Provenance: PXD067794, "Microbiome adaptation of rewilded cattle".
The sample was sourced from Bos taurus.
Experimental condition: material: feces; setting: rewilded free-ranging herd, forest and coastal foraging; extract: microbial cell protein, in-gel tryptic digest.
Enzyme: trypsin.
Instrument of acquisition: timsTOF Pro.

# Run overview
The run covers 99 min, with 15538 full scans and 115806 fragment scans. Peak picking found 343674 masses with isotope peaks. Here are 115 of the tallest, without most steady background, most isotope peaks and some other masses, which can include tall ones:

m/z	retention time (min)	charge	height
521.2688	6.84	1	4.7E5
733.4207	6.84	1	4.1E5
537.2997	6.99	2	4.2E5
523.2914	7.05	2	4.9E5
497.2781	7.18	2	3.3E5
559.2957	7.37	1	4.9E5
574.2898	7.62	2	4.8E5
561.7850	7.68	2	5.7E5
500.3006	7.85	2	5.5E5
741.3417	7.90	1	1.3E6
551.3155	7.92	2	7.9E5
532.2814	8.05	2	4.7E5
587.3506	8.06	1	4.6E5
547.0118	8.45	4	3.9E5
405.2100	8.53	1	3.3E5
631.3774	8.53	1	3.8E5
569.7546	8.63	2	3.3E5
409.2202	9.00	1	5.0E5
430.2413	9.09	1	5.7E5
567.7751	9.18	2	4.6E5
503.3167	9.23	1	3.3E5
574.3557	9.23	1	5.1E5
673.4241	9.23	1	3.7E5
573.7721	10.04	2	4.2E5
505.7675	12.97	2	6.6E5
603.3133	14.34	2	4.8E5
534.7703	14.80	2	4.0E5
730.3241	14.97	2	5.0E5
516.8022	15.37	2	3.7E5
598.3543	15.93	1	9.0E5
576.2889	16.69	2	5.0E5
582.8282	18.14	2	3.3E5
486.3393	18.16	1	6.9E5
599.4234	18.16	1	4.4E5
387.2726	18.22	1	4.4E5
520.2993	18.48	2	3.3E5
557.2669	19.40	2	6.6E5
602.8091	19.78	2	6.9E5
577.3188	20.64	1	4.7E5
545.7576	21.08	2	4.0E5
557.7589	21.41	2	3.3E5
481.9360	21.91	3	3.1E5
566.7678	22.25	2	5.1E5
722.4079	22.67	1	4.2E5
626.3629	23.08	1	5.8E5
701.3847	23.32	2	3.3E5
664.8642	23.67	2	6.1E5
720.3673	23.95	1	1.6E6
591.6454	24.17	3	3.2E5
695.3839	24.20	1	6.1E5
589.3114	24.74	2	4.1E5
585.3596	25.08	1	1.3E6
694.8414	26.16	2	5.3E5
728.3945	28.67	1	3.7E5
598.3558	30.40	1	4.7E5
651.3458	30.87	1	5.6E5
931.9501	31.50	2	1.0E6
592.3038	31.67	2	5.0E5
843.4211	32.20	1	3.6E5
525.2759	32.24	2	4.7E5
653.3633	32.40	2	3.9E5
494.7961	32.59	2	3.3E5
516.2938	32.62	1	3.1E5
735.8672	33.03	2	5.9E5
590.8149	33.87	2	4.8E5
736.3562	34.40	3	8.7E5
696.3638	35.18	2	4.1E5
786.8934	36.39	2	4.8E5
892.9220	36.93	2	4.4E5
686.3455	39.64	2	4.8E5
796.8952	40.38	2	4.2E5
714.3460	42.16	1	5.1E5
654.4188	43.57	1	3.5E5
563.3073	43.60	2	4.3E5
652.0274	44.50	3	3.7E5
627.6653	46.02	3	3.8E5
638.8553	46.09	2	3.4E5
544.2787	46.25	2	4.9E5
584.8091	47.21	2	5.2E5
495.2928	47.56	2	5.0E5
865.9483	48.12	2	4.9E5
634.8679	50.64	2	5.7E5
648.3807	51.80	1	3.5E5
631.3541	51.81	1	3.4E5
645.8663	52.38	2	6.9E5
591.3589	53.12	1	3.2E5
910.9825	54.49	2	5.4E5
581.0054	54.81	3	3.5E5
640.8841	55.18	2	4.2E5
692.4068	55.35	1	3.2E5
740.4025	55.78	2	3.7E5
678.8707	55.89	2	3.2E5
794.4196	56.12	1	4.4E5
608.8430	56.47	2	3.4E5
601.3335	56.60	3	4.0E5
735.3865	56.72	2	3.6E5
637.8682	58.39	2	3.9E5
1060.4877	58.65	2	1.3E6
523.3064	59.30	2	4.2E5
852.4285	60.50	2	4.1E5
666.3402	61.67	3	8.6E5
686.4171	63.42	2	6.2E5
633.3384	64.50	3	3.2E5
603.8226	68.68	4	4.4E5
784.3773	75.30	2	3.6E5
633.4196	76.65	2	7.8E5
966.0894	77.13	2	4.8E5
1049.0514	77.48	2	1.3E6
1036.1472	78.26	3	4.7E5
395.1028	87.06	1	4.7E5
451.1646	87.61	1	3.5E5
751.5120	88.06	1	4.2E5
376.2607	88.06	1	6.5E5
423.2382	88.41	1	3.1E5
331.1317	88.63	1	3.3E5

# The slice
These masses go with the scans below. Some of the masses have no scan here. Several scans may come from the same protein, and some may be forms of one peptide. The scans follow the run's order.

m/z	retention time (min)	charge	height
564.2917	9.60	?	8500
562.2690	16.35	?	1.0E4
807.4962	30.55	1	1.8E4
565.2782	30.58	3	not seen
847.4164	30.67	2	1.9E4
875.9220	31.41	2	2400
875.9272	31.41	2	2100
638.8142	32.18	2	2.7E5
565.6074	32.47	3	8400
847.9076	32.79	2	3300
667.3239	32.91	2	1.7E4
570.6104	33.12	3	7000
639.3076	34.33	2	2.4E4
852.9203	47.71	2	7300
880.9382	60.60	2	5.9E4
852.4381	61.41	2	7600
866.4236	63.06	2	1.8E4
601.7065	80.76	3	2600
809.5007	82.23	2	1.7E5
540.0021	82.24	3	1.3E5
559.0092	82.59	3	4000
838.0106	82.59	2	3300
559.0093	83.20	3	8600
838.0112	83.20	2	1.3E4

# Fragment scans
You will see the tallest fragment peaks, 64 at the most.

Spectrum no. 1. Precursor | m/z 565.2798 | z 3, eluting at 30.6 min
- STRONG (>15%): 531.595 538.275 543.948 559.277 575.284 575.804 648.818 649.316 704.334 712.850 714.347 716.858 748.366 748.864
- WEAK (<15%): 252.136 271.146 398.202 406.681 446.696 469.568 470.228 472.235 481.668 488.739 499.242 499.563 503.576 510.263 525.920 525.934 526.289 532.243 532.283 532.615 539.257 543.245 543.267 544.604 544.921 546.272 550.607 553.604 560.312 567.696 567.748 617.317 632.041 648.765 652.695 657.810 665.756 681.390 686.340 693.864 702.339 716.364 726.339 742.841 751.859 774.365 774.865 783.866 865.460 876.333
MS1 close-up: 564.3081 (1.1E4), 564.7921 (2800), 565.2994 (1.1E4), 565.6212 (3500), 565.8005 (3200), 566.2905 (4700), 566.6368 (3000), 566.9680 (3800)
Ranked matches: {"TPAQFDAEELRAAM[+15.9949]K": "90%"}
Ion assignments: 252.136: b3-18; 398.202: b4; 531.595: y14^3; 543.948: precursor-64^3; 559.277: precursor-18^3; 575.284: y10^2; 648.818: y11^2; 649.316: y11^2+i; 704.334: y12-17^2; 712.850: y12^2; 716.364: y13-64^2; 748.366: y13^2; 748.864: y13^2+i; 774.365: b14^2; 774.865: b14^2+i

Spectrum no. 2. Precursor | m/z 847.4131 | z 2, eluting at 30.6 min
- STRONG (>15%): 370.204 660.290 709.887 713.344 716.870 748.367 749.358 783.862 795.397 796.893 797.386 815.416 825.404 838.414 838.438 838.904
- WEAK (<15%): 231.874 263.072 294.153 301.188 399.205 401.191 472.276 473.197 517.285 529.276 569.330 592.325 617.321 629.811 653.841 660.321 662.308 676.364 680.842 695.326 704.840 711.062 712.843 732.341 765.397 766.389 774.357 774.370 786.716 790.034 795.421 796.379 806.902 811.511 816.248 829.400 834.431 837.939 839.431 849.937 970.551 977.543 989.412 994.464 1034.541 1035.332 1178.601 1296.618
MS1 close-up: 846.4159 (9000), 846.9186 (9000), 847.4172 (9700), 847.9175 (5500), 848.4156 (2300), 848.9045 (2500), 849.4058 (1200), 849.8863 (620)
The same neutral mass as scan 1, in a different charge state and at about the same time. Shared peaks include scan 1's b14^2, y12^2 and y13^2.
Ranked matches: {"TPAQFDAEELRAAM[+15.9949]K": "99%"}
Ion assignments: 294.153: y2; 301.188: y3-64; 592.325: y5; 629.811: b11^2; 660.290: b6; 712.843: y12^2; 748.367: y13^2; 774.357: b14^2; 796.893: y14^2; 815.416: precursor-64^2; 838.414: precursor-18^2; 838.904: precursor-17^2; 989.412: b9; 1034.541: y9; 1296.618: y11

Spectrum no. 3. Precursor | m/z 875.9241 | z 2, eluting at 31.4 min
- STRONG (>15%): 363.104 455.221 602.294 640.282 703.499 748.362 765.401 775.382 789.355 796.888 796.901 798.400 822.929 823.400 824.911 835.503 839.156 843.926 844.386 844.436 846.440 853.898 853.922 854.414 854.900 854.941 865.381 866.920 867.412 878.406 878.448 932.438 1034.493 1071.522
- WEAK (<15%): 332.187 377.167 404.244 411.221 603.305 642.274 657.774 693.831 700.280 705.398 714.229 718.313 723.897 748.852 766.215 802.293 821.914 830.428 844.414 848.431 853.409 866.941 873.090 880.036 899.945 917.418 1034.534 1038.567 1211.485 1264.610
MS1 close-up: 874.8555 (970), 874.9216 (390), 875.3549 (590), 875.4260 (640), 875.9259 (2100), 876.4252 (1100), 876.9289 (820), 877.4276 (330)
Ranked matches: {"[+57.0215]-TPAQFDAEELRAAM[+15.9949]K": "40%", "other": "60%"}
Ion assignments: 455.221: b4; 602.294: b5; 693.831: b12^2; 700.280: b6-17; 705.398: y6; 748.362: y13^2; 796.888: y14^2; 843.926: precursor-64^2; 866.920: precursor-18^2; 867.412: precursor-17^2; 917.418: b8; 1034.534: y9

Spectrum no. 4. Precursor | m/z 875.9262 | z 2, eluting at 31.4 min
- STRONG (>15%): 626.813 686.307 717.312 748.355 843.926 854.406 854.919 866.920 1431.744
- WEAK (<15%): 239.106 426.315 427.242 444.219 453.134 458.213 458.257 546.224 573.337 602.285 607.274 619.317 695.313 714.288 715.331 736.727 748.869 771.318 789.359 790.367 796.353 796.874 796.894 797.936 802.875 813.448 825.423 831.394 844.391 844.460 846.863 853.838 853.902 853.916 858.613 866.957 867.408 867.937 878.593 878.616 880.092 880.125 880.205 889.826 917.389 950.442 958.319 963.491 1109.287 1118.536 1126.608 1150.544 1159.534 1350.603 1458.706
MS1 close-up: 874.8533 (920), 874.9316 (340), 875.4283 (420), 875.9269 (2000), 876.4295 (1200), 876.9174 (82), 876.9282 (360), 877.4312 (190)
Compared with scan 2, the neutral mass is about 57.03 Da heavier. Shared peaks include that scan's y13^2 and y14^2. Shifted by that mass, divided by the ion's charge: that scan's b6 to 717.312, b14^2 to 802.875.
Ranked matches: {"[+57.0215]-TPAQFDAEELRAAM[+15.9949]K": "85%", "other": "15%"}
Ion assignments: 602.285: b5; 717.312: b6; 748.355: y13^2; 771.318: b7-17; 796.894: y14^2; 802.875: b14^2; 843.926: precursor-64^2; 866.920: precursor-18^2; 867.408: precursor-17^2; 917.389: b8; 963.491: y8; 1159.534: b10

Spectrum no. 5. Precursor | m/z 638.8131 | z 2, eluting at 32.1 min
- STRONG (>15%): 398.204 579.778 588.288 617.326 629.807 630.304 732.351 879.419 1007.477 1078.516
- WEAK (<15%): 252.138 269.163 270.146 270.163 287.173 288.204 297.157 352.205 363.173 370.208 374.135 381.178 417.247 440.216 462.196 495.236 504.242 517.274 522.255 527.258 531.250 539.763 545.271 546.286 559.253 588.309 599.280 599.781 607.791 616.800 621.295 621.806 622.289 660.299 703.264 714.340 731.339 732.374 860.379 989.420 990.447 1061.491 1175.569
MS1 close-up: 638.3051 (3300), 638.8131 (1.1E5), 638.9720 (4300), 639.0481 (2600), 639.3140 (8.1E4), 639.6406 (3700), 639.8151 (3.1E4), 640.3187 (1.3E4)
Compared with scan 2, the neutral mass is about 417.20 Da lighter. Recurring here: that scan's b6 and b9. Shifted by that mass, divided by the ion's charge: scan 2's y9 to 617.326 (y5 here), y11 to 879.419 (y7 here), y12^2 to 504.242 (y8^2 here), y13^2 to 539.763 (y9^2 here), y14^2 to 588.288 (y10^2 here).
Ranked matches: {"TPAQFDAEELR": "99%"}
Ion assignments: 252.138: b3-18; 270.146: b3; 288.204: y2; 297.157: int PAQ; 370.208: a4; 381.178: b4-17; 398.204: b4; 417.247: y3; 440.216: y7^2; 462.196: int AQFD; 495.236: y8-18^2; 504.242: y8^2; 517.274: a5; 527.258: b5-18; 531.250: y9-17^2; 539.763: y9^2; 545.271: b5; 546.286: y4; 559.253: int PAQFD; 579.778: y10-17^2; 588.288: y10^2; 617.326: y5; 629.807: precursor-18^2; 630.304: precursor-17^2; 660.299: b6; 714.340: y6-18; 731.339: b7; 732.351: y6; 860.379: b8; 879.419: y7; 989.420: b9; 990.447: y8-17; 1007.477: y8; 1061.491: y9-17; 1078.516: y9; 1175.569: y10

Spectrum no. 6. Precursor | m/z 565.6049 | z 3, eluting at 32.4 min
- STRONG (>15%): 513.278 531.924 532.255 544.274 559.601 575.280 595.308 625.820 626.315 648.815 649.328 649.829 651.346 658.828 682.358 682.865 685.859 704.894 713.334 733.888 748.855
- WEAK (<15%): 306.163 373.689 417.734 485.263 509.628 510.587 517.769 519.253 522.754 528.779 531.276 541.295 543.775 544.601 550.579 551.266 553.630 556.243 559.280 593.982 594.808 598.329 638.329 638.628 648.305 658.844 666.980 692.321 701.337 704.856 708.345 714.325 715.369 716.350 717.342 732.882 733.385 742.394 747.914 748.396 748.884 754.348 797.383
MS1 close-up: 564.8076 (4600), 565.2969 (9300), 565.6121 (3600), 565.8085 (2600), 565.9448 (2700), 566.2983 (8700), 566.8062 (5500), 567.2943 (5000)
Compared with scan 1, this peptide measures about 0.98 Da heavier. Recurring here: scan 1's y10^2 and y11^2. Moved by the same mass, divided by the ion's charge: that scan's y12^2 to 713.334, y13^2 to 748.855, y14^3 to 531.924.
Ranked matches: {"TPAQ[+0.9840]FDAEELRAAM[+15.9949]K": "99%"}
Ion assignments: 417.734: y7^2; 517.769: y9^2; 531.924: y14^3; 532.255: y14^3+i; 544.274: precursor-64^3; 559.601: precursor-18^3; 575.280: y10^2; 648.815: y11^2; 692.321: b13-18^2; 701.337: b13^2; 713.334: y12^2; 748.855: y13^2; 797.383: y14^2

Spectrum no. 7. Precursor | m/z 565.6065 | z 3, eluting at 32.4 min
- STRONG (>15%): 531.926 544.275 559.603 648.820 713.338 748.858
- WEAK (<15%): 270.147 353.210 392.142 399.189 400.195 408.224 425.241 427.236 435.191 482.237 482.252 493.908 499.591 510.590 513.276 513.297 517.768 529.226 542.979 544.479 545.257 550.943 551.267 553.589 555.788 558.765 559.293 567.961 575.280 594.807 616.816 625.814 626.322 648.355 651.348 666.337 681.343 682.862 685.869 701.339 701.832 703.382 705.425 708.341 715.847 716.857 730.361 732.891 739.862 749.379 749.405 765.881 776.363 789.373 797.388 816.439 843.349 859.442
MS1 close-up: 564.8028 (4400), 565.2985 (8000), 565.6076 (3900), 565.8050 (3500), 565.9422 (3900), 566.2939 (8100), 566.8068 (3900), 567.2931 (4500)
The same precursor as scan 6 and at about the same time. Recurring here: scan 6's b13^2, y9^2, y10^2, y11^2, y12^2, y13^2, y14^2 and y14^3.
Ranked matches: {"TPAQ[+0.9840]FDAEELRAAM[+15.9949]K": "99%"}
Ion assignments: 270.147: b3; 353.210: y6^2; 399.189: b4; 482.252: y8^2; 517.768: y9^2; 529.226: b5-17; 531.926: y14^3; 544.275: precursor-64^3; 559.603: precursor-18^3; 575.280: y10^2; 616.816: y11-64^2; 648.820: y11^2; 681.343: y12-64^2; 701.339: b13^2; 713.338: y12^2; 716.857: y13-64^2; 739.862: y13-18^2; 748.858: y13^2; 797.388: y14^2; 816.439: y7-18; 843.349: b8-18

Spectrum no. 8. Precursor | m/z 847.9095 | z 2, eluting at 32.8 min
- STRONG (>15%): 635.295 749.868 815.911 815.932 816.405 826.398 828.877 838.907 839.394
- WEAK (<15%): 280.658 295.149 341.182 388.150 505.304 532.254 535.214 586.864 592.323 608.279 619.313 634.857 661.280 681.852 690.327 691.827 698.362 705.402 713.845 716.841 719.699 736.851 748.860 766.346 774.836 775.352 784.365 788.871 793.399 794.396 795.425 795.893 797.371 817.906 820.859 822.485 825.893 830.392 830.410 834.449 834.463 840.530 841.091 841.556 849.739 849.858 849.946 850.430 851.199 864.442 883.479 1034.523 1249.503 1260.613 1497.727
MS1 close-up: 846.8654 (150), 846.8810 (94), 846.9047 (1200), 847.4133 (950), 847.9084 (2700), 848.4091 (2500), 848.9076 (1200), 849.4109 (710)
Relative to scan 2, this peptide measures about 0.99 Da heavier. Recurring here: that scan's y5 and y9. Shifted by that mass, divided by the ion's charge: that scan's b6 to 661.280, y13^2 to 748.860, y14^2 to 797.371.
Ranked matches: {"TPAQ[+0.9840]FDAEELRAAM[+15.9949]K": "55%", "other": "45%"}
Ion assignments: 592.323: y5; 661.280: b6; 705.402: y6; 748.860: y13^2; 766.346: b14-17^2; 788.871: y14-17^2; 797.371: y14^2; 834.449: y7; 838.907: precursor-18^2; 839.394: precursor-17^2; 1034.523: y9

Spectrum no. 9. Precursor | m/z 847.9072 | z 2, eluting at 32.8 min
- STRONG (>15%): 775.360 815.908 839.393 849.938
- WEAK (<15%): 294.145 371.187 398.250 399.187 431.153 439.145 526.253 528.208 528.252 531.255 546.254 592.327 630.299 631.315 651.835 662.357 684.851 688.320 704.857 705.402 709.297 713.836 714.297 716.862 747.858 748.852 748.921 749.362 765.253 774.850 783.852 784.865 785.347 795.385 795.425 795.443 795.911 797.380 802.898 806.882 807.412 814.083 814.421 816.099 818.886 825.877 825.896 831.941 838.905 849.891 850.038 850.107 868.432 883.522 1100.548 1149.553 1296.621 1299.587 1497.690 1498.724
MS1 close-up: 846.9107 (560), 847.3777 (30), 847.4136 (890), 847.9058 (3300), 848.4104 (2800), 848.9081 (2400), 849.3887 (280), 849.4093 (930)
The same neutral mass as scan 7, at another charge and at about the same time. Shared peaks include that scan's b4, y13^2 and y14^2.
Ranked matches: {"TPAQ[+0.9840]FDAEELRAAM[+15.9949]K": "95%"}
Ion assignments: 294.145: y2; 399.187: b4; 528.252: b5-18; 546.254: b5; 592.327: y5; 630.299: b11^2; 705.402: y6; 714.297: b7-18; 748.852: y13^2; 774.850: b14^2; 797.380: y14^2; 815.908: precursor-64^2; 838.905: precursor-18^2; 839.393: precursor-17^2; 1149.553: y10; 1296.621: y11

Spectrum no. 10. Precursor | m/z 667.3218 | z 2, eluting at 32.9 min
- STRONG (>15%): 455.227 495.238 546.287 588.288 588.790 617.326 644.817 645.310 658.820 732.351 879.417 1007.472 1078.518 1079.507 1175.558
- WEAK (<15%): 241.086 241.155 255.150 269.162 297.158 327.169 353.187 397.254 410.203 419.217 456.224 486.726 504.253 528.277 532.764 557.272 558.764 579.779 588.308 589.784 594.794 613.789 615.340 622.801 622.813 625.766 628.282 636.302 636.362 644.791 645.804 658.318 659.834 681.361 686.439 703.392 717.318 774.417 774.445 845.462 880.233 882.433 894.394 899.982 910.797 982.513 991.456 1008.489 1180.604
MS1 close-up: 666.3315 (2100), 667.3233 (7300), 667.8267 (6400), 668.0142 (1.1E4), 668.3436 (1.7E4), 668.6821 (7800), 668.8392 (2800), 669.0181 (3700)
Compared with scan 5, this peptide measures about 57.02 Da heavier. Recurring here: scan 5's y5, y6, y7, y8, y8^2, y9, y10 and y10^2. Shifted by that mass: scan 5's b3 to 327.169, b4 to 455.227, b6 to 717.318.
Ranked matches: {"[+57.0215]-TPAQFDAEELR": "90%"}
Ion assignments: 297.158: int PAQ; 327.169: b3; 455.227: b4; 495.238: y8-18^2; 504.253: y8^2; 528.277: y4-18; 546.287: y4; 579.779: y10-17^2; 588.288: y10^2; 588.790: y10^2+i; 617.326: y5; 658.318: precursor-18^2; 658.820: precursor-17^2; 717.318: b6; 732.351: y6; 879.417: y7; 1007.472: y8; 1078.518: y9; 1175.558: y10

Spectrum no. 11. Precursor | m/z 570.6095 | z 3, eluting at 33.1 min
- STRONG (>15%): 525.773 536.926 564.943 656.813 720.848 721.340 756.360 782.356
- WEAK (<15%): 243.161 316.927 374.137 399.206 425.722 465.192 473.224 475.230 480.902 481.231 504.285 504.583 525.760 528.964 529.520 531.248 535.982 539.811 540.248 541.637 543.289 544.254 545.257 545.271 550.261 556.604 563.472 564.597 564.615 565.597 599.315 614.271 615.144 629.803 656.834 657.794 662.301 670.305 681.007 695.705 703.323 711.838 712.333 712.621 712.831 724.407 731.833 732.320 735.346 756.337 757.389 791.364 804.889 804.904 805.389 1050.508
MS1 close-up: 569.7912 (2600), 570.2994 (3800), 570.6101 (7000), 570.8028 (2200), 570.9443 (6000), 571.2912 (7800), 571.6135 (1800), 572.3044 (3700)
Compared with scan 1, the neutral mass is about 15.99 Da heavier. Moved by the same mass, divided by the ion's charge: that scan's b14^2 to 782.356, y11^2 to 656.813, y12^2 to 720.848, y13^2 to 756.360, y14^3 to 536.926.
Ranked matches: {"TPAQFDAEELRAAM[+31.9898]K": "85%", "other": "15%"}
Ion assignments: 425.722: y7^2; 525.760: y9^2; 536.926: y14^3; 545.271: b5; 564.615: precursor-18^3; 564.943: precursor-17^3; 629.803: b11^2; 656.813: y11^2; 711.838: y12-18^2; 712.333: y12-17^2; 712.831: y12-17^2+i; 720.848: y12^2; 756.360: y13^2; 782.356: b14^2; 804.889: y14^2; 805.389: y14^2+i; 1050.508: y9

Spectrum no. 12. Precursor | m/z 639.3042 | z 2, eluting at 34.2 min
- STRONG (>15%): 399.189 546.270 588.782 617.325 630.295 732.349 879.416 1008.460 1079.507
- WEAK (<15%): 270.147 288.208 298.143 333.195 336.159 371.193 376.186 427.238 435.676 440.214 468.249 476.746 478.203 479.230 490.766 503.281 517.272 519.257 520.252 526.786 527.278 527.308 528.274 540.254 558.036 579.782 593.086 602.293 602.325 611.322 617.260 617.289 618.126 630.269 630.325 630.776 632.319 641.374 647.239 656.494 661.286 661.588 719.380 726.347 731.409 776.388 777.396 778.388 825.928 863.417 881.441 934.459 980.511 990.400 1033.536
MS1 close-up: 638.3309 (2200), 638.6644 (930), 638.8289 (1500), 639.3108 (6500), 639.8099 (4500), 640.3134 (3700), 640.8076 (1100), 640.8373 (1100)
Against scan 5, this peptide measures about 0.98 Da heavier. The peaks in common include that scan's b3, y2, y5, y6, y7 and y7^2. Moved by the same mass: that scan's b4 to 399.189, b6 to 661.286, b9 to 990.400, y8 to 1008.460, y9 to 1079.507.
Ranked matches: {"TPAQ[+0.9840]FDAEELR": "99%"}
Ion assignments: 270.147: b3; 288.208: y2; 371.193: a4; 399.189: b4; 440.214: y7^2; 528.274: y4-18; 540.254: y9^2; 579.782: y10-18^2; 588.782: y10^2; 617.325: y5; 630.295: precursor-18^2; 661.286: b6; 732.349: y6; 879.416: y7; 990.400: b9; 1008.460: y8; 1079.507: y9

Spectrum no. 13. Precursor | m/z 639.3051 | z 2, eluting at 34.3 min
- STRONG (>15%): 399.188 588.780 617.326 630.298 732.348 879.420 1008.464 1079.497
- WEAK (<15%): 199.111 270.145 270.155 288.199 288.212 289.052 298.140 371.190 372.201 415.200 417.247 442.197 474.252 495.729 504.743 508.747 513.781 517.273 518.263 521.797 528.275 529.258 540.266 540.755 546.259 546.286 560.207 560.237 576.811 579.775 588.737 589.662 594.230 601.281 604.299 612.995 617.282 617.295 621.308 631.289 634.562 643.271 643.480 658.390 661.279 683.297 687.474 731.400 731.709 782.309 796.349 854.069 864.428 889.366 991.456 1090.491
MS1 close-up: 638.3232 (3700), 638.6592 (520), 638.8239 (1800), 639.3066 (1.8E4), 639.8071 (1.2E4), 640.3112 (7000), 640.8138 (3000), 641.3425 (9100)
Same precursor as scan 12 and at about the same time. Recurring here: scan 12's b4, b6, y5, y6, y7, y8, y9 and y10^2.
Ranked matches: {"TPAQ[+0.9840]FDAEELR": "99%"}
Ion assignments: 199.111: b2; 270.145: b3; 288.199: y2; 298.140: int PAQ[+0.9840]; 371.190: a4; 399.188: b4; 417.247: y3; 495.729: y8-18^2; 504.743: y8^2; 518.263: a5; 528.275: y4-18; 529.258: y4-17; 546.259: b5; 546.286: y4; 560.237: int PAQ[+0.9840]FD; 579.775: y10-18^2; 588.780: y10^2; 617.326: y5; 630.298: precursor-18^2; 643.271: b6-18; 661.279: b6; 732.348: y6; 879.420: y7; 991.456: y8-17; 1008.464: y8; 1079.497: y9

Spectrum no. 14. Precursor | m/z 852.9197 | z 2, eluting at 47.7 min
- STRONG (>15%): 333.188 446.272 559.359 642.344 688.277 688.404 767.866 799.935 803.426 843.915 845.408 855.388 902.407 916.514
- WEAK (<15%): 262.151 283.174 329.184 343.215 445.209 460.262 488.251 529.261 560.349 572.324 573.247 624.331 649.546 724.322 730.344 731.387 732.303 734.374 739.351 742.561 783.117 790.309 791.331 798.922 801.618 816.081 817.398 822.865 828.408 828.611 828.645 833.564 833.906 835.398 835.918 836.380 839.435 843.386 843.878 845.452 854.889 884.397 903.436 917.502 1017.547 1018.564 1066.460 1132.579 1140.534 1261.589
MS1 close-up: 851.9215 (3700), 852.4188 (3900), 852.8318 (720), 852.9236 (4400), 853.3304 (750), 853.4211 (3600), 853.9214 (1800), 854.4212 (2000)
Ranked matches: {"GLGTDEDTLN[+0.9840]EILASR": "99%"}
Ion assignments: 262.151: y2; 329.184: b4; 333.188: y3; 446.272: y4; 559.359: y5; 573.247: b6; 688.277: b7; 688.404: y6; 730.344: y13-18^2; 739.351: y13^2; 767.866: y14^2; 803.426: y7; 843.915: precursor-18^2; 884.397: b9-18; 902.407: b9; 916.514: y8; 1017.547: y9; 1132.579: y10

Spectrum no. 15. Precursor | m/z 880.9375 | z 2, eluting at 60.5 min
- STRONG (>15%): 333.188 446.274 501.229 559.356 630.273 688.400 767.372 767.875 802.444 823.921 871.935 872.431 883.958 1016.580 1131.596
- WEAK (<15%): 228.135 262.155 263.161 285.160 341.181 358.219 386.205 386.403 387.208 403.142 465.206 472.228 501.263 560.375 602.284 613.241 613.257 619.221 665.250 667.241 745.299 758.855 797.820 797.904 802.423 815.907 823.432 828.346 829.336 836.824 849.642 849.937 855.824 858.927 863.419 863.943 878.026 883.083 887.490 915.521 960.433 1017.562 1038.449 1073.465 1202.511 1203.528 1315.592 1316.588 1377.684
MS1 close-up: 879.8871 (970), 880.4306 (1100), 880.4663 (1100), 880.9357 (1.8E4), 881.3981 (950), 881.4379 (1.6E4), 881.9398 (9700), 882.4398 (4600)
Compared with scan 14, the neutral mass is about 56.04 Da heavier. The peaks in common include that scan's y2, y3, y4, y5 and y6. Moved by the same mass, divided by the ion's charge: scan 14's y13^2 to 767.372 (y14^2 here).
Ranked matches: {"[+57.0215]-GLGTDEDTLNEILASR": "85%", "other": "15%"}
Ion assignments: 228.135: b2; 262.155: y2; 285.160: b3; 333.188: y3; 386.205: b4; 446.274: y4; 501.229: b5; 559.356: y5; 630.273: b6; 688.400: y6; 745.299: b7; 758.855: y14-17^2; 767.372: y14^2; 767.875: y14^2+i; 802.444: y7; 823.921: y15^2; 828.346: b8-18; 871.935: precursor-18^2; 872.431: precursor-17^2; 915.521: y8; 1016.580: y9; 1073.465: b10; 1131.596: y10; 1202.511: b11; 1315.592: b12; 1316.588: b12+i

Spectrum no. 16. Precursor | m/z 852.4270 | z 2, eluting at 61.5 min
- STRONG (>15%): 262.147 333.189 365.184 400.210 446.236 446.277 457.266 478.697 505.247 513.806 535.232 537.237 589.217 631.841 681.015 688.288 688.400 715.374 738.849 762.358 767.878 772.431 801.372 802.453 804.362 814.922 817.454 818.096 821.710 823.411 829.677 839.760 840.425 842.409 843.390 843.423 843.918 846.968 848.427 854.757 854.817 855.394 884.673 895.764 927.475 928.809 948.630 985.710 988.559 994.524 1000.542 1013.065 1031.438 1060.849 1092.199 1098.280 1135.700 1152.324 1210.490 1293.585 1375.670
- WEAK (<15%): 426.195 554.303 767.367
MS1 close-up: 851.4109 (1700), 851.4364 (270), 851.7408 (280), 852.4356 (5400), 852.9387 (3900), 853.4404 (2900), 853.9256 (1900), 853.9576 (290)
Compared with scan 14, the neutral mass is about 0.99 Da lighter. The peaks in common include scan 14's b7, y2, y3, y4 and y6. Moved by the same mass, divided by the ion's charge: that scan's y7 to 802.453, y13^2 to 738.849, y14^2 to 767.367.
Ranked matches: {"GLGTDEDTLNEILASR": "99%"}
Ion assignments: 262.147: y2; 333.189: y3; 426.195: b5-18; 446.277: y4; 688.288: b7; 688.400: y6; 738.849: y13^2; 767.367: y14^2; 802.453: y7; 814.922: y15-18^2; 843.423: precursor-18^2; 843.918: precursor-17^2; 1375.670: y12

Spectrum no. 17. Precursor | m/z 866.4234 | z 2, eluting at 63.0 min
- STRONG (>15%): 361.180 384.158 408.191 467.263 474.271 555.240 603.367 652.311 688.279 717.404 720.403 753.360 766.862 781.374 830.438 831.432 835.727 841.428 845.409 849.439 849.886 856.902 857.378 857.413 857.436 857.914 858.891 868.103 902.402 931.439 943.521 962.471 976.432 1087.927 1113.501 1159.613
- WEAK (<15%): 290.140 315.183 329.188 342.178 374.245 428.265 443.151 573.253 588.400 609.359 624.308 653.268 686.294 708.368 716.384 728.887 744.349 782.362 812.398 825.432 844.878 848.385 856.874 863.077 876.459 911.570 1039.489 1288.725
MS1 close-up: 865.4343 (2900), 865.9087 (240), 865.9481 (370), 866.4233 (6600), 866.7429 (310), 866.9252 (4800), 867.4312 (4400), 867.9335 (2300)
Compared with scan 16, this peptide measures about 27.99 Da heavier. The peaks in common include that scan's b7. Shifted by that mass: scan 16's y2 to 290.140, y3 to 361.180, y4 to 474.271, y6 to 716.384, y7 to 830.438.
Ranked matches: {"GLGTDEDTLNEILAS[+27.9949]R": "85%", "other": "15%"}
Ion assignments: 290.140: y2; 329.188: b4; 361.180: y3; 474.271: y4; 555.240: b6-18; 573.253: b6; 688.279: b7; 716.384: y6; 744.349: y13-17^2; 781.374: y14^2; 830.438: y7; 857.413: precursor-18^2; 857.914: precursor-17^2; 902.402: b9; 943.521: y8; 1159.613: y10

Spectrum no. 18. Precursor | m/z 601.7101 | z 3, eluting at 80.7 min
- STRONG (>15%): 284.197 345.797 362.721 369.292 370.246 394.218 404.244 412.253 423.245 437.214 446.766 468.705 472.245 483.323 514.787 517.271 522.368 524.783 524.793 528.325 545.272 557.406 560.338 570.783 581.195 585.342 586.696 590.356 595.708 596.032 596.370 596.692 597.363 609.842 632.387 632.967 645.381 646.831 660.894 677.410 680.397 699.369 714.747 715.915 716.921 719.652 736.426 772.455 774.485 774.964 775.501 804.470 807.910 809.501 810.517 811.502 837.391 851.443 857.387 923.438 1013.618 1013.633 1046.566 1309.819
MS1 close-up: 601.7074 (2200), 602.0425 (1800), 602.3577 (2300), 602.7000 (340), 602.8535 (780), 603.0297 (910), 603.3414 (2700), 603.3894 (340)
Ranked matches: {"K[+57.0215]ALLGHLEEVVLALLK": "45%", "[+57.0215]-KALLGHLEEVVLALLK": "40%"}
Ion assignments under the best match: 284.197: int LLG; 370.246: b3; 437.214: int GHLE; 483.323: b4; 524.793: b9^2; 557.406: y5; 595.708: precursor-18^3; 596.032: precursor-17^3; 596.370: precursor-17^3+i; 632.387: y11^2; 660.894: y12^2; 677.410: b6; 680.397: b12^2; 715.915: b13^2; 772.455: b14^2; 809.501: y15^2; 1013.618: y9

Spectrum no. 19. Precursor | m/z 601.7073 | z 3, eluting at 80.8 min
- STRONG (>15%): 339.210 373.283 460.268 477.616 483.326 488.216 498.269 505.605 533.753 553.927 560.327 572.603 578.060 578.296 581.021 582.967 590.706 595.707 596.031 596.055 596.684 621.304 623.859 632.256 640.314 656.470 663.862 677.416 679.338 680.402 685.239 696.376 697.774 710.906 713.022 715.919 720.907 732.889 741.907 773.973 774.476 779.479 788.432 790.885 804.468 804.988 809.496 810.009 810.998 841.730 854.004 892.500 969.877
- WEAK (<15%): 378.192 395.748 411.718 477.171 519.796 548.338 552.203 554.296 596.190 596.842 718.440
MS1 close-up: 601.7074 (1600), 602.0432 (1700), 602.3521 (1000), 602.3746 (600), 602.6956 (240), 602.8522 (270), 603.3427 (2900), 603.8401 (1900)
Ranked matches: {"[+57.0215]-KALLGHLEEVVLALLK": "55%", "K[+57.0215]ALLGHLEEVVLALLK": "30%"}
Ion assignments under the best match: 339.210: b6^2; 373.283: y3; 395.748: b7^2; 460.268: b8^2; 483.326: b4; 595.707: precursor-18^3; 596.031: precursor-17^3; 623.859: b11^2; 656.470: y6; 677.416: b6; 680.402: b12^2; 715.919: b13^2; 773.973: y14^2; 774.476: y14^2+i; 809.496: y15^2

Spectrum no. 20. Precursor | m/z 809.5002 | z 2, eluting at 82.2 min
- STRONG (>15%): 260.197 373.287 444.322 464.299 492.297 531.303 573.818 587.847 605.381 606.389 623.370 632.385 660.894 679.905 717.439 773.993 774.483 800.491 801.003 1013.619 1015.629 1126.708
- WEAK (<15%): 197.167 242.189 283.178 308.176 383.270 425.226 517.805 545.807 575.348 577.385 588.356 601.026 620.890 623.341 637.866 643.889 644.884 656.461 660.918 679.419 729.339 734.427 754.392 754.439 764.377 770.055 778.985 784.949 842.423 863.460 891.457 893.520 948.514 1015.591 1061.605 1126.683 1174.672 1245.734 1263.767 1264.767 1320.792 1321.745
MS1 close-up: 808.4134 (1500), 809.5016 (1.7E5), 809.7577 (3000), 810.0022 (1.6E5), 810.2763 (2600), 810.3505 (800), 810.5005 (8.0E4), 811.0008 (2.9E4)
Ranked matches: {"ALLGHLEEVVLALLK": "99%"}
Ion assignments: 242.189: y2-18; 260.197: y2; 373.287: y3; 444.322: y4; 464.299: a5; 492.297: b5; 531.303: b10^2; 577.385: a6; 587.847: b11^2; 605.381: b6; 623.370: b12^2; 632.385: y11^2; 656.461: y6; 660.894: y12^2; 679.905: b13^2; 717.439: y13^2; 734.427: b7; 773.993: y14^2; 800.491: precursor-18^2; 801.003: precursor-17^2; 863.460: b8; 1013.619: y9; 1061.605: b10; 1126.708: y10; 1174.672: b11; 1245.734: b12; 1263.767: y11; 1264.767: y11+i; 1320.792: y12

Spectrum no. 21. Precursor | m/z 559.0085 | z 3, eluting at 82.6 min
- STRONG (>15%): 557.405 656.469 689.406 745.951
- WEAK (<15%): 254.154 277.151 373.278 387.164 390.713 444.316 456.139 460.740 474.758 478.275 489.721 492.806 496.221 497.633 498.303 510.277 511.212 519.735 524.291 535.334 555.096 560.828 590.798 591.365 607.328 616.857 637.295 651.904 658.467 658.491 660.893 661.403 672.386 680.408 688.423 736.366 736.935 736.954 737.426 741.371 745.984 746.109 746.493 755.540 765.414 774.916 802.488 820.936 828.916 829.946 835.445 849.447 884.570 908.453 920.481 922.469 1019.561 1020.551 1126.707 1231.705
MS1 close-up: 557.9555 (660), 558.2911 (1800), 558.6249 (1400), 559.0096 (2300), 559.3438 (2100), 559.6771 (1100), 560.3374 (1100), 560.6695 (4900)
Relative to scan 20, the neutral mass is about 57.02 Da heavier. The peaks in common include scan 20's y3, y4, y6 and y10. Moved by the same mass, divided by the ion's charge: that scan's b8 to 920.481, b11 to 1231.705, y11^2 to 660.893, y12^2 to 689.406, y13^2 to 745.951.
Ranked matches: {"ALLGH[+57.0215]LEEVVLALLK": "90%"}
Ion assignments: 373.278: y3; 444.316: y4; 460.740: b8^2; 478.275: int LLGH[+57.0215]; 497.633: y13^3; 498.303: y9-18^2; 510.277: b9^2; 557.405: y5; 651.904: y11-18^2; 656.469: y6; 660.893: y11^2; 680.408: y12-18^2; 689.406: y12^2; 736.954: y13-18^2; 737.426: y13-17^2; 745.951: y13^2; 755.540: y7; 802.488: y14^2; 884.570: y8; 920.481: b8; 1019.561: b9; 1126.707: y10; 1231.705: b11

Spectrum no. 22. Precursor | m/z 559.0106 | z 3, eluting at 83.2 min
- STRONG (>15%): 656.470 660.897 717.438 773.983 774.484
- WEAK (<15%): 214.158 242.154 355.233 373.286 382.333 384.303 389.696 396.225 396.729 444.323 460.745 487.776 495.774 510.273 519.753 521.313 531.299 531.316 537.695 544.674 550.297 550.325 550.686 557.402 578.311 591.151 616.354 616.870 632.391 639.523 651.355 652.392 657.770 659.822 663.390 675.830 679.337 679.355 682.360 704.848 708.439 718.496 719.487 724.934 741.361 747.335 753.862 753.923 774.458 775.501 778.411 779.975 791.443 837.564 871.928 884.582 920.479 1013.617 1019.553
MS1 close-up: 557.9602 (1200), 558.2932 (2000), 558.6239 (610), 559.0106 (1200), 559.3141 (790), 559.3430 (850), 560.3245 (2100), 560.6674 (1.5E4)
The same precursor as scan 21. A modification may sit on another residue here, which would move the fragments between the two sites. Shared peaks include scan 21's b8^2, b9, b9^2, y3, y4, y5, y6 and y8.
Ranked matches: {"[+57.0215]-ALLGHLEEVVLALLK": "85%", "other": "15%"}
Ion assignments: 214.158: a2; 242.154: b2; 355.233: b3; 373.286: y3; 396.225: b7^2; 444.323: y4; 460.745: b8^2; 510.273: b9^2; 531.299: b5-18; 557.402: y5; 616.354: b11^2; 632.391: y11^2; 652.392: y12-17^2; 656.470: y6; 660.897: y12^2; 708.439: y13-18^2; 717.438: y13^2; 773.983: y14^2; 774.484: y14^2+i; 791.443: b7; 884.582: y8; 920.479: b8; 1013.617: y9; 1019.553: b9

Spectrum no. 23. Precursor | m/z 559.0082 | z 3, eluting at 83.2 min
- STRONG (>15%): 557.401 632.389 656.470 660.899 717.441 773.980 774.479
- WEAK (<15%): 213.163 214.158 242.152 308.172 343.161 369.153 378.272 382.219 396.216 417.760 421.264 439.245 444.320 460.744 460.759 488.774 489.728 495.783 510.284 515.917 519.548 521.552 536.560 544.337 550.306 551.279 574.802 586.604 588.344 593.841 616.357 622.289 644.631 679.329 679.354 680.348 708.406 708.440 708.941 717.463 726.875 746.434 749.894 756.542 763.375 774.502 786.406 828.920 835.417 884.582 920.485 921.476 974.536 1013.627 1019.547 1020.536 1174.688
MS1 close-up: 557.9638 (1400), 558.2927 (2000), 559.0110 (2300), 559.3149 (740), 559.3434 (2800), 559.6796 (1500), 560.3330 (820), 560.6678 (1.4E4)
Same precursor as scan 21. A modification may sit on another residue here, which would move the fragments between the two sites. Recurring here: that scan's b8, b8^2, b9, b9^2, y4, y5, y6 and y8.
Ranked matches: {"[+57.0215]-ALLGHLEEVVLALLK": "80%", "other": "20%"}
Ion assignments: 214.158: a2; 242.152: b2; 308.172: int LGH; 378.272: y7^2; 444.320: y4; 460.744: b8^2; 510.284: b9^2; 557.401: y5; 616.357: b11^2; 632.389: y11^2; 656.470: y6; 660.899: y12^2; 708.406: b13^2; 708.440: y13-18^2; 708.941: y13-18^2+i; 717.441: y13^2; 773.980: y14^2; 774.479: y14^2+i; 884.582: y8; 920.485: b8; 1013.627: y9; 1019.547: b9

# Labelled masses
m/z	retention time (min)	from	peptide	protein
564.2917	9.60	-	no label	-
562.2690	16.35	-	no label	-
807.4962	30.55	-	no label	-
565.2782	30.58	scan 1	TPAQFDAEELRAAM[+15.9949]K	ANXA1
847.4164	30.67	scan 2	TPAQFDAEELRAAM[+15.9949]K	ANXA1
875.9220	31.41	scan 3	[+57.0215]-TPAQFDAEELRAAM[+15.9949]K (only a guess)	ANXA1, if the peptide is right
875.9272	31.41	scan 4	[+57.0215]-TPAQFDAEELRAAM[+15.9949]K	ANXA1
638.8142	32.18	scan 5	TPAQFDAEELR	ANXA1
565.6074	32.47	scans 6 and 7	TPAQ[+0.9840]FDAEELRAAM[+15.9949]K	ANXA1
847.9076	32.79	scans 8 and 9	TPAQ[+0.9840]FDAEELRAAM[+15.9949]K	ANXA1
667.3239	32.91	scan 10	[+57.0215]-TPAQFDAEELR	ANXA1
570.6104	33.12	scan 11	TPAQFDAEELRAAM[+31.9898]K	ANXA1
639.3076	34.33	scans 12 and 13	TPAQ[+0.9840]FDAEELR	ANXA1
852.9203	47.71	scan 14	GLGTDEDTLN[+0.9840]EILASR	ANXA1
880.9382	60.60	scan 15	[+57.0215]-GLGTDEDTLNEILASR	ANXA1
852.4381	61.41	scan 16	GLGTDEDTLNEILASR	ANXA1
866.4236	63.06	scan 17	GLGTDEDTLNEILAS[+27.9949]R	ANXA1
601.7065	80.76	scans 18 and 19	[+57.0215]-KALLGHLEEVVLALLK (site uncertain)	ANXA1
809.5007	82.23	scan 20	ALLGHLEEVVLALLK	ANXA1
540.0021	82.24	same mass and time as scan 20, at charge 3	ALLGHLEEVVLALLK	ANXA1
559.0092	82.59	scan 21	ALLGH[+57.0215]LEEVVLALLK	ANXA1
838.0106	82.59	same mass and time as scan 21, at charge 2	ALLGH[+57.0215]LEEVVLALLK	ANXA1
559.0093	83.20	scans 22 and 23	[+57.0215]-ALLGHLEEVVLALLK	ANXA1
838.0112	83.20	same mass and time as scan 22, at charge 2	[+57.0215]-ALLGHLEEVVLALLK	ANXA1

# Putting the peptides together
- Scans 1, 2, 4, 5, 6, 7, 9, 10, 11, 12, 13, 14, 15, 16, 17, 18, 19, 20, 21 and 22: 5 peptides of Annexin A1 (ANXA1, P46193). These scans cover residues 98-144 of its 346 residues. Scans 3, 8 and 23 may belong here too.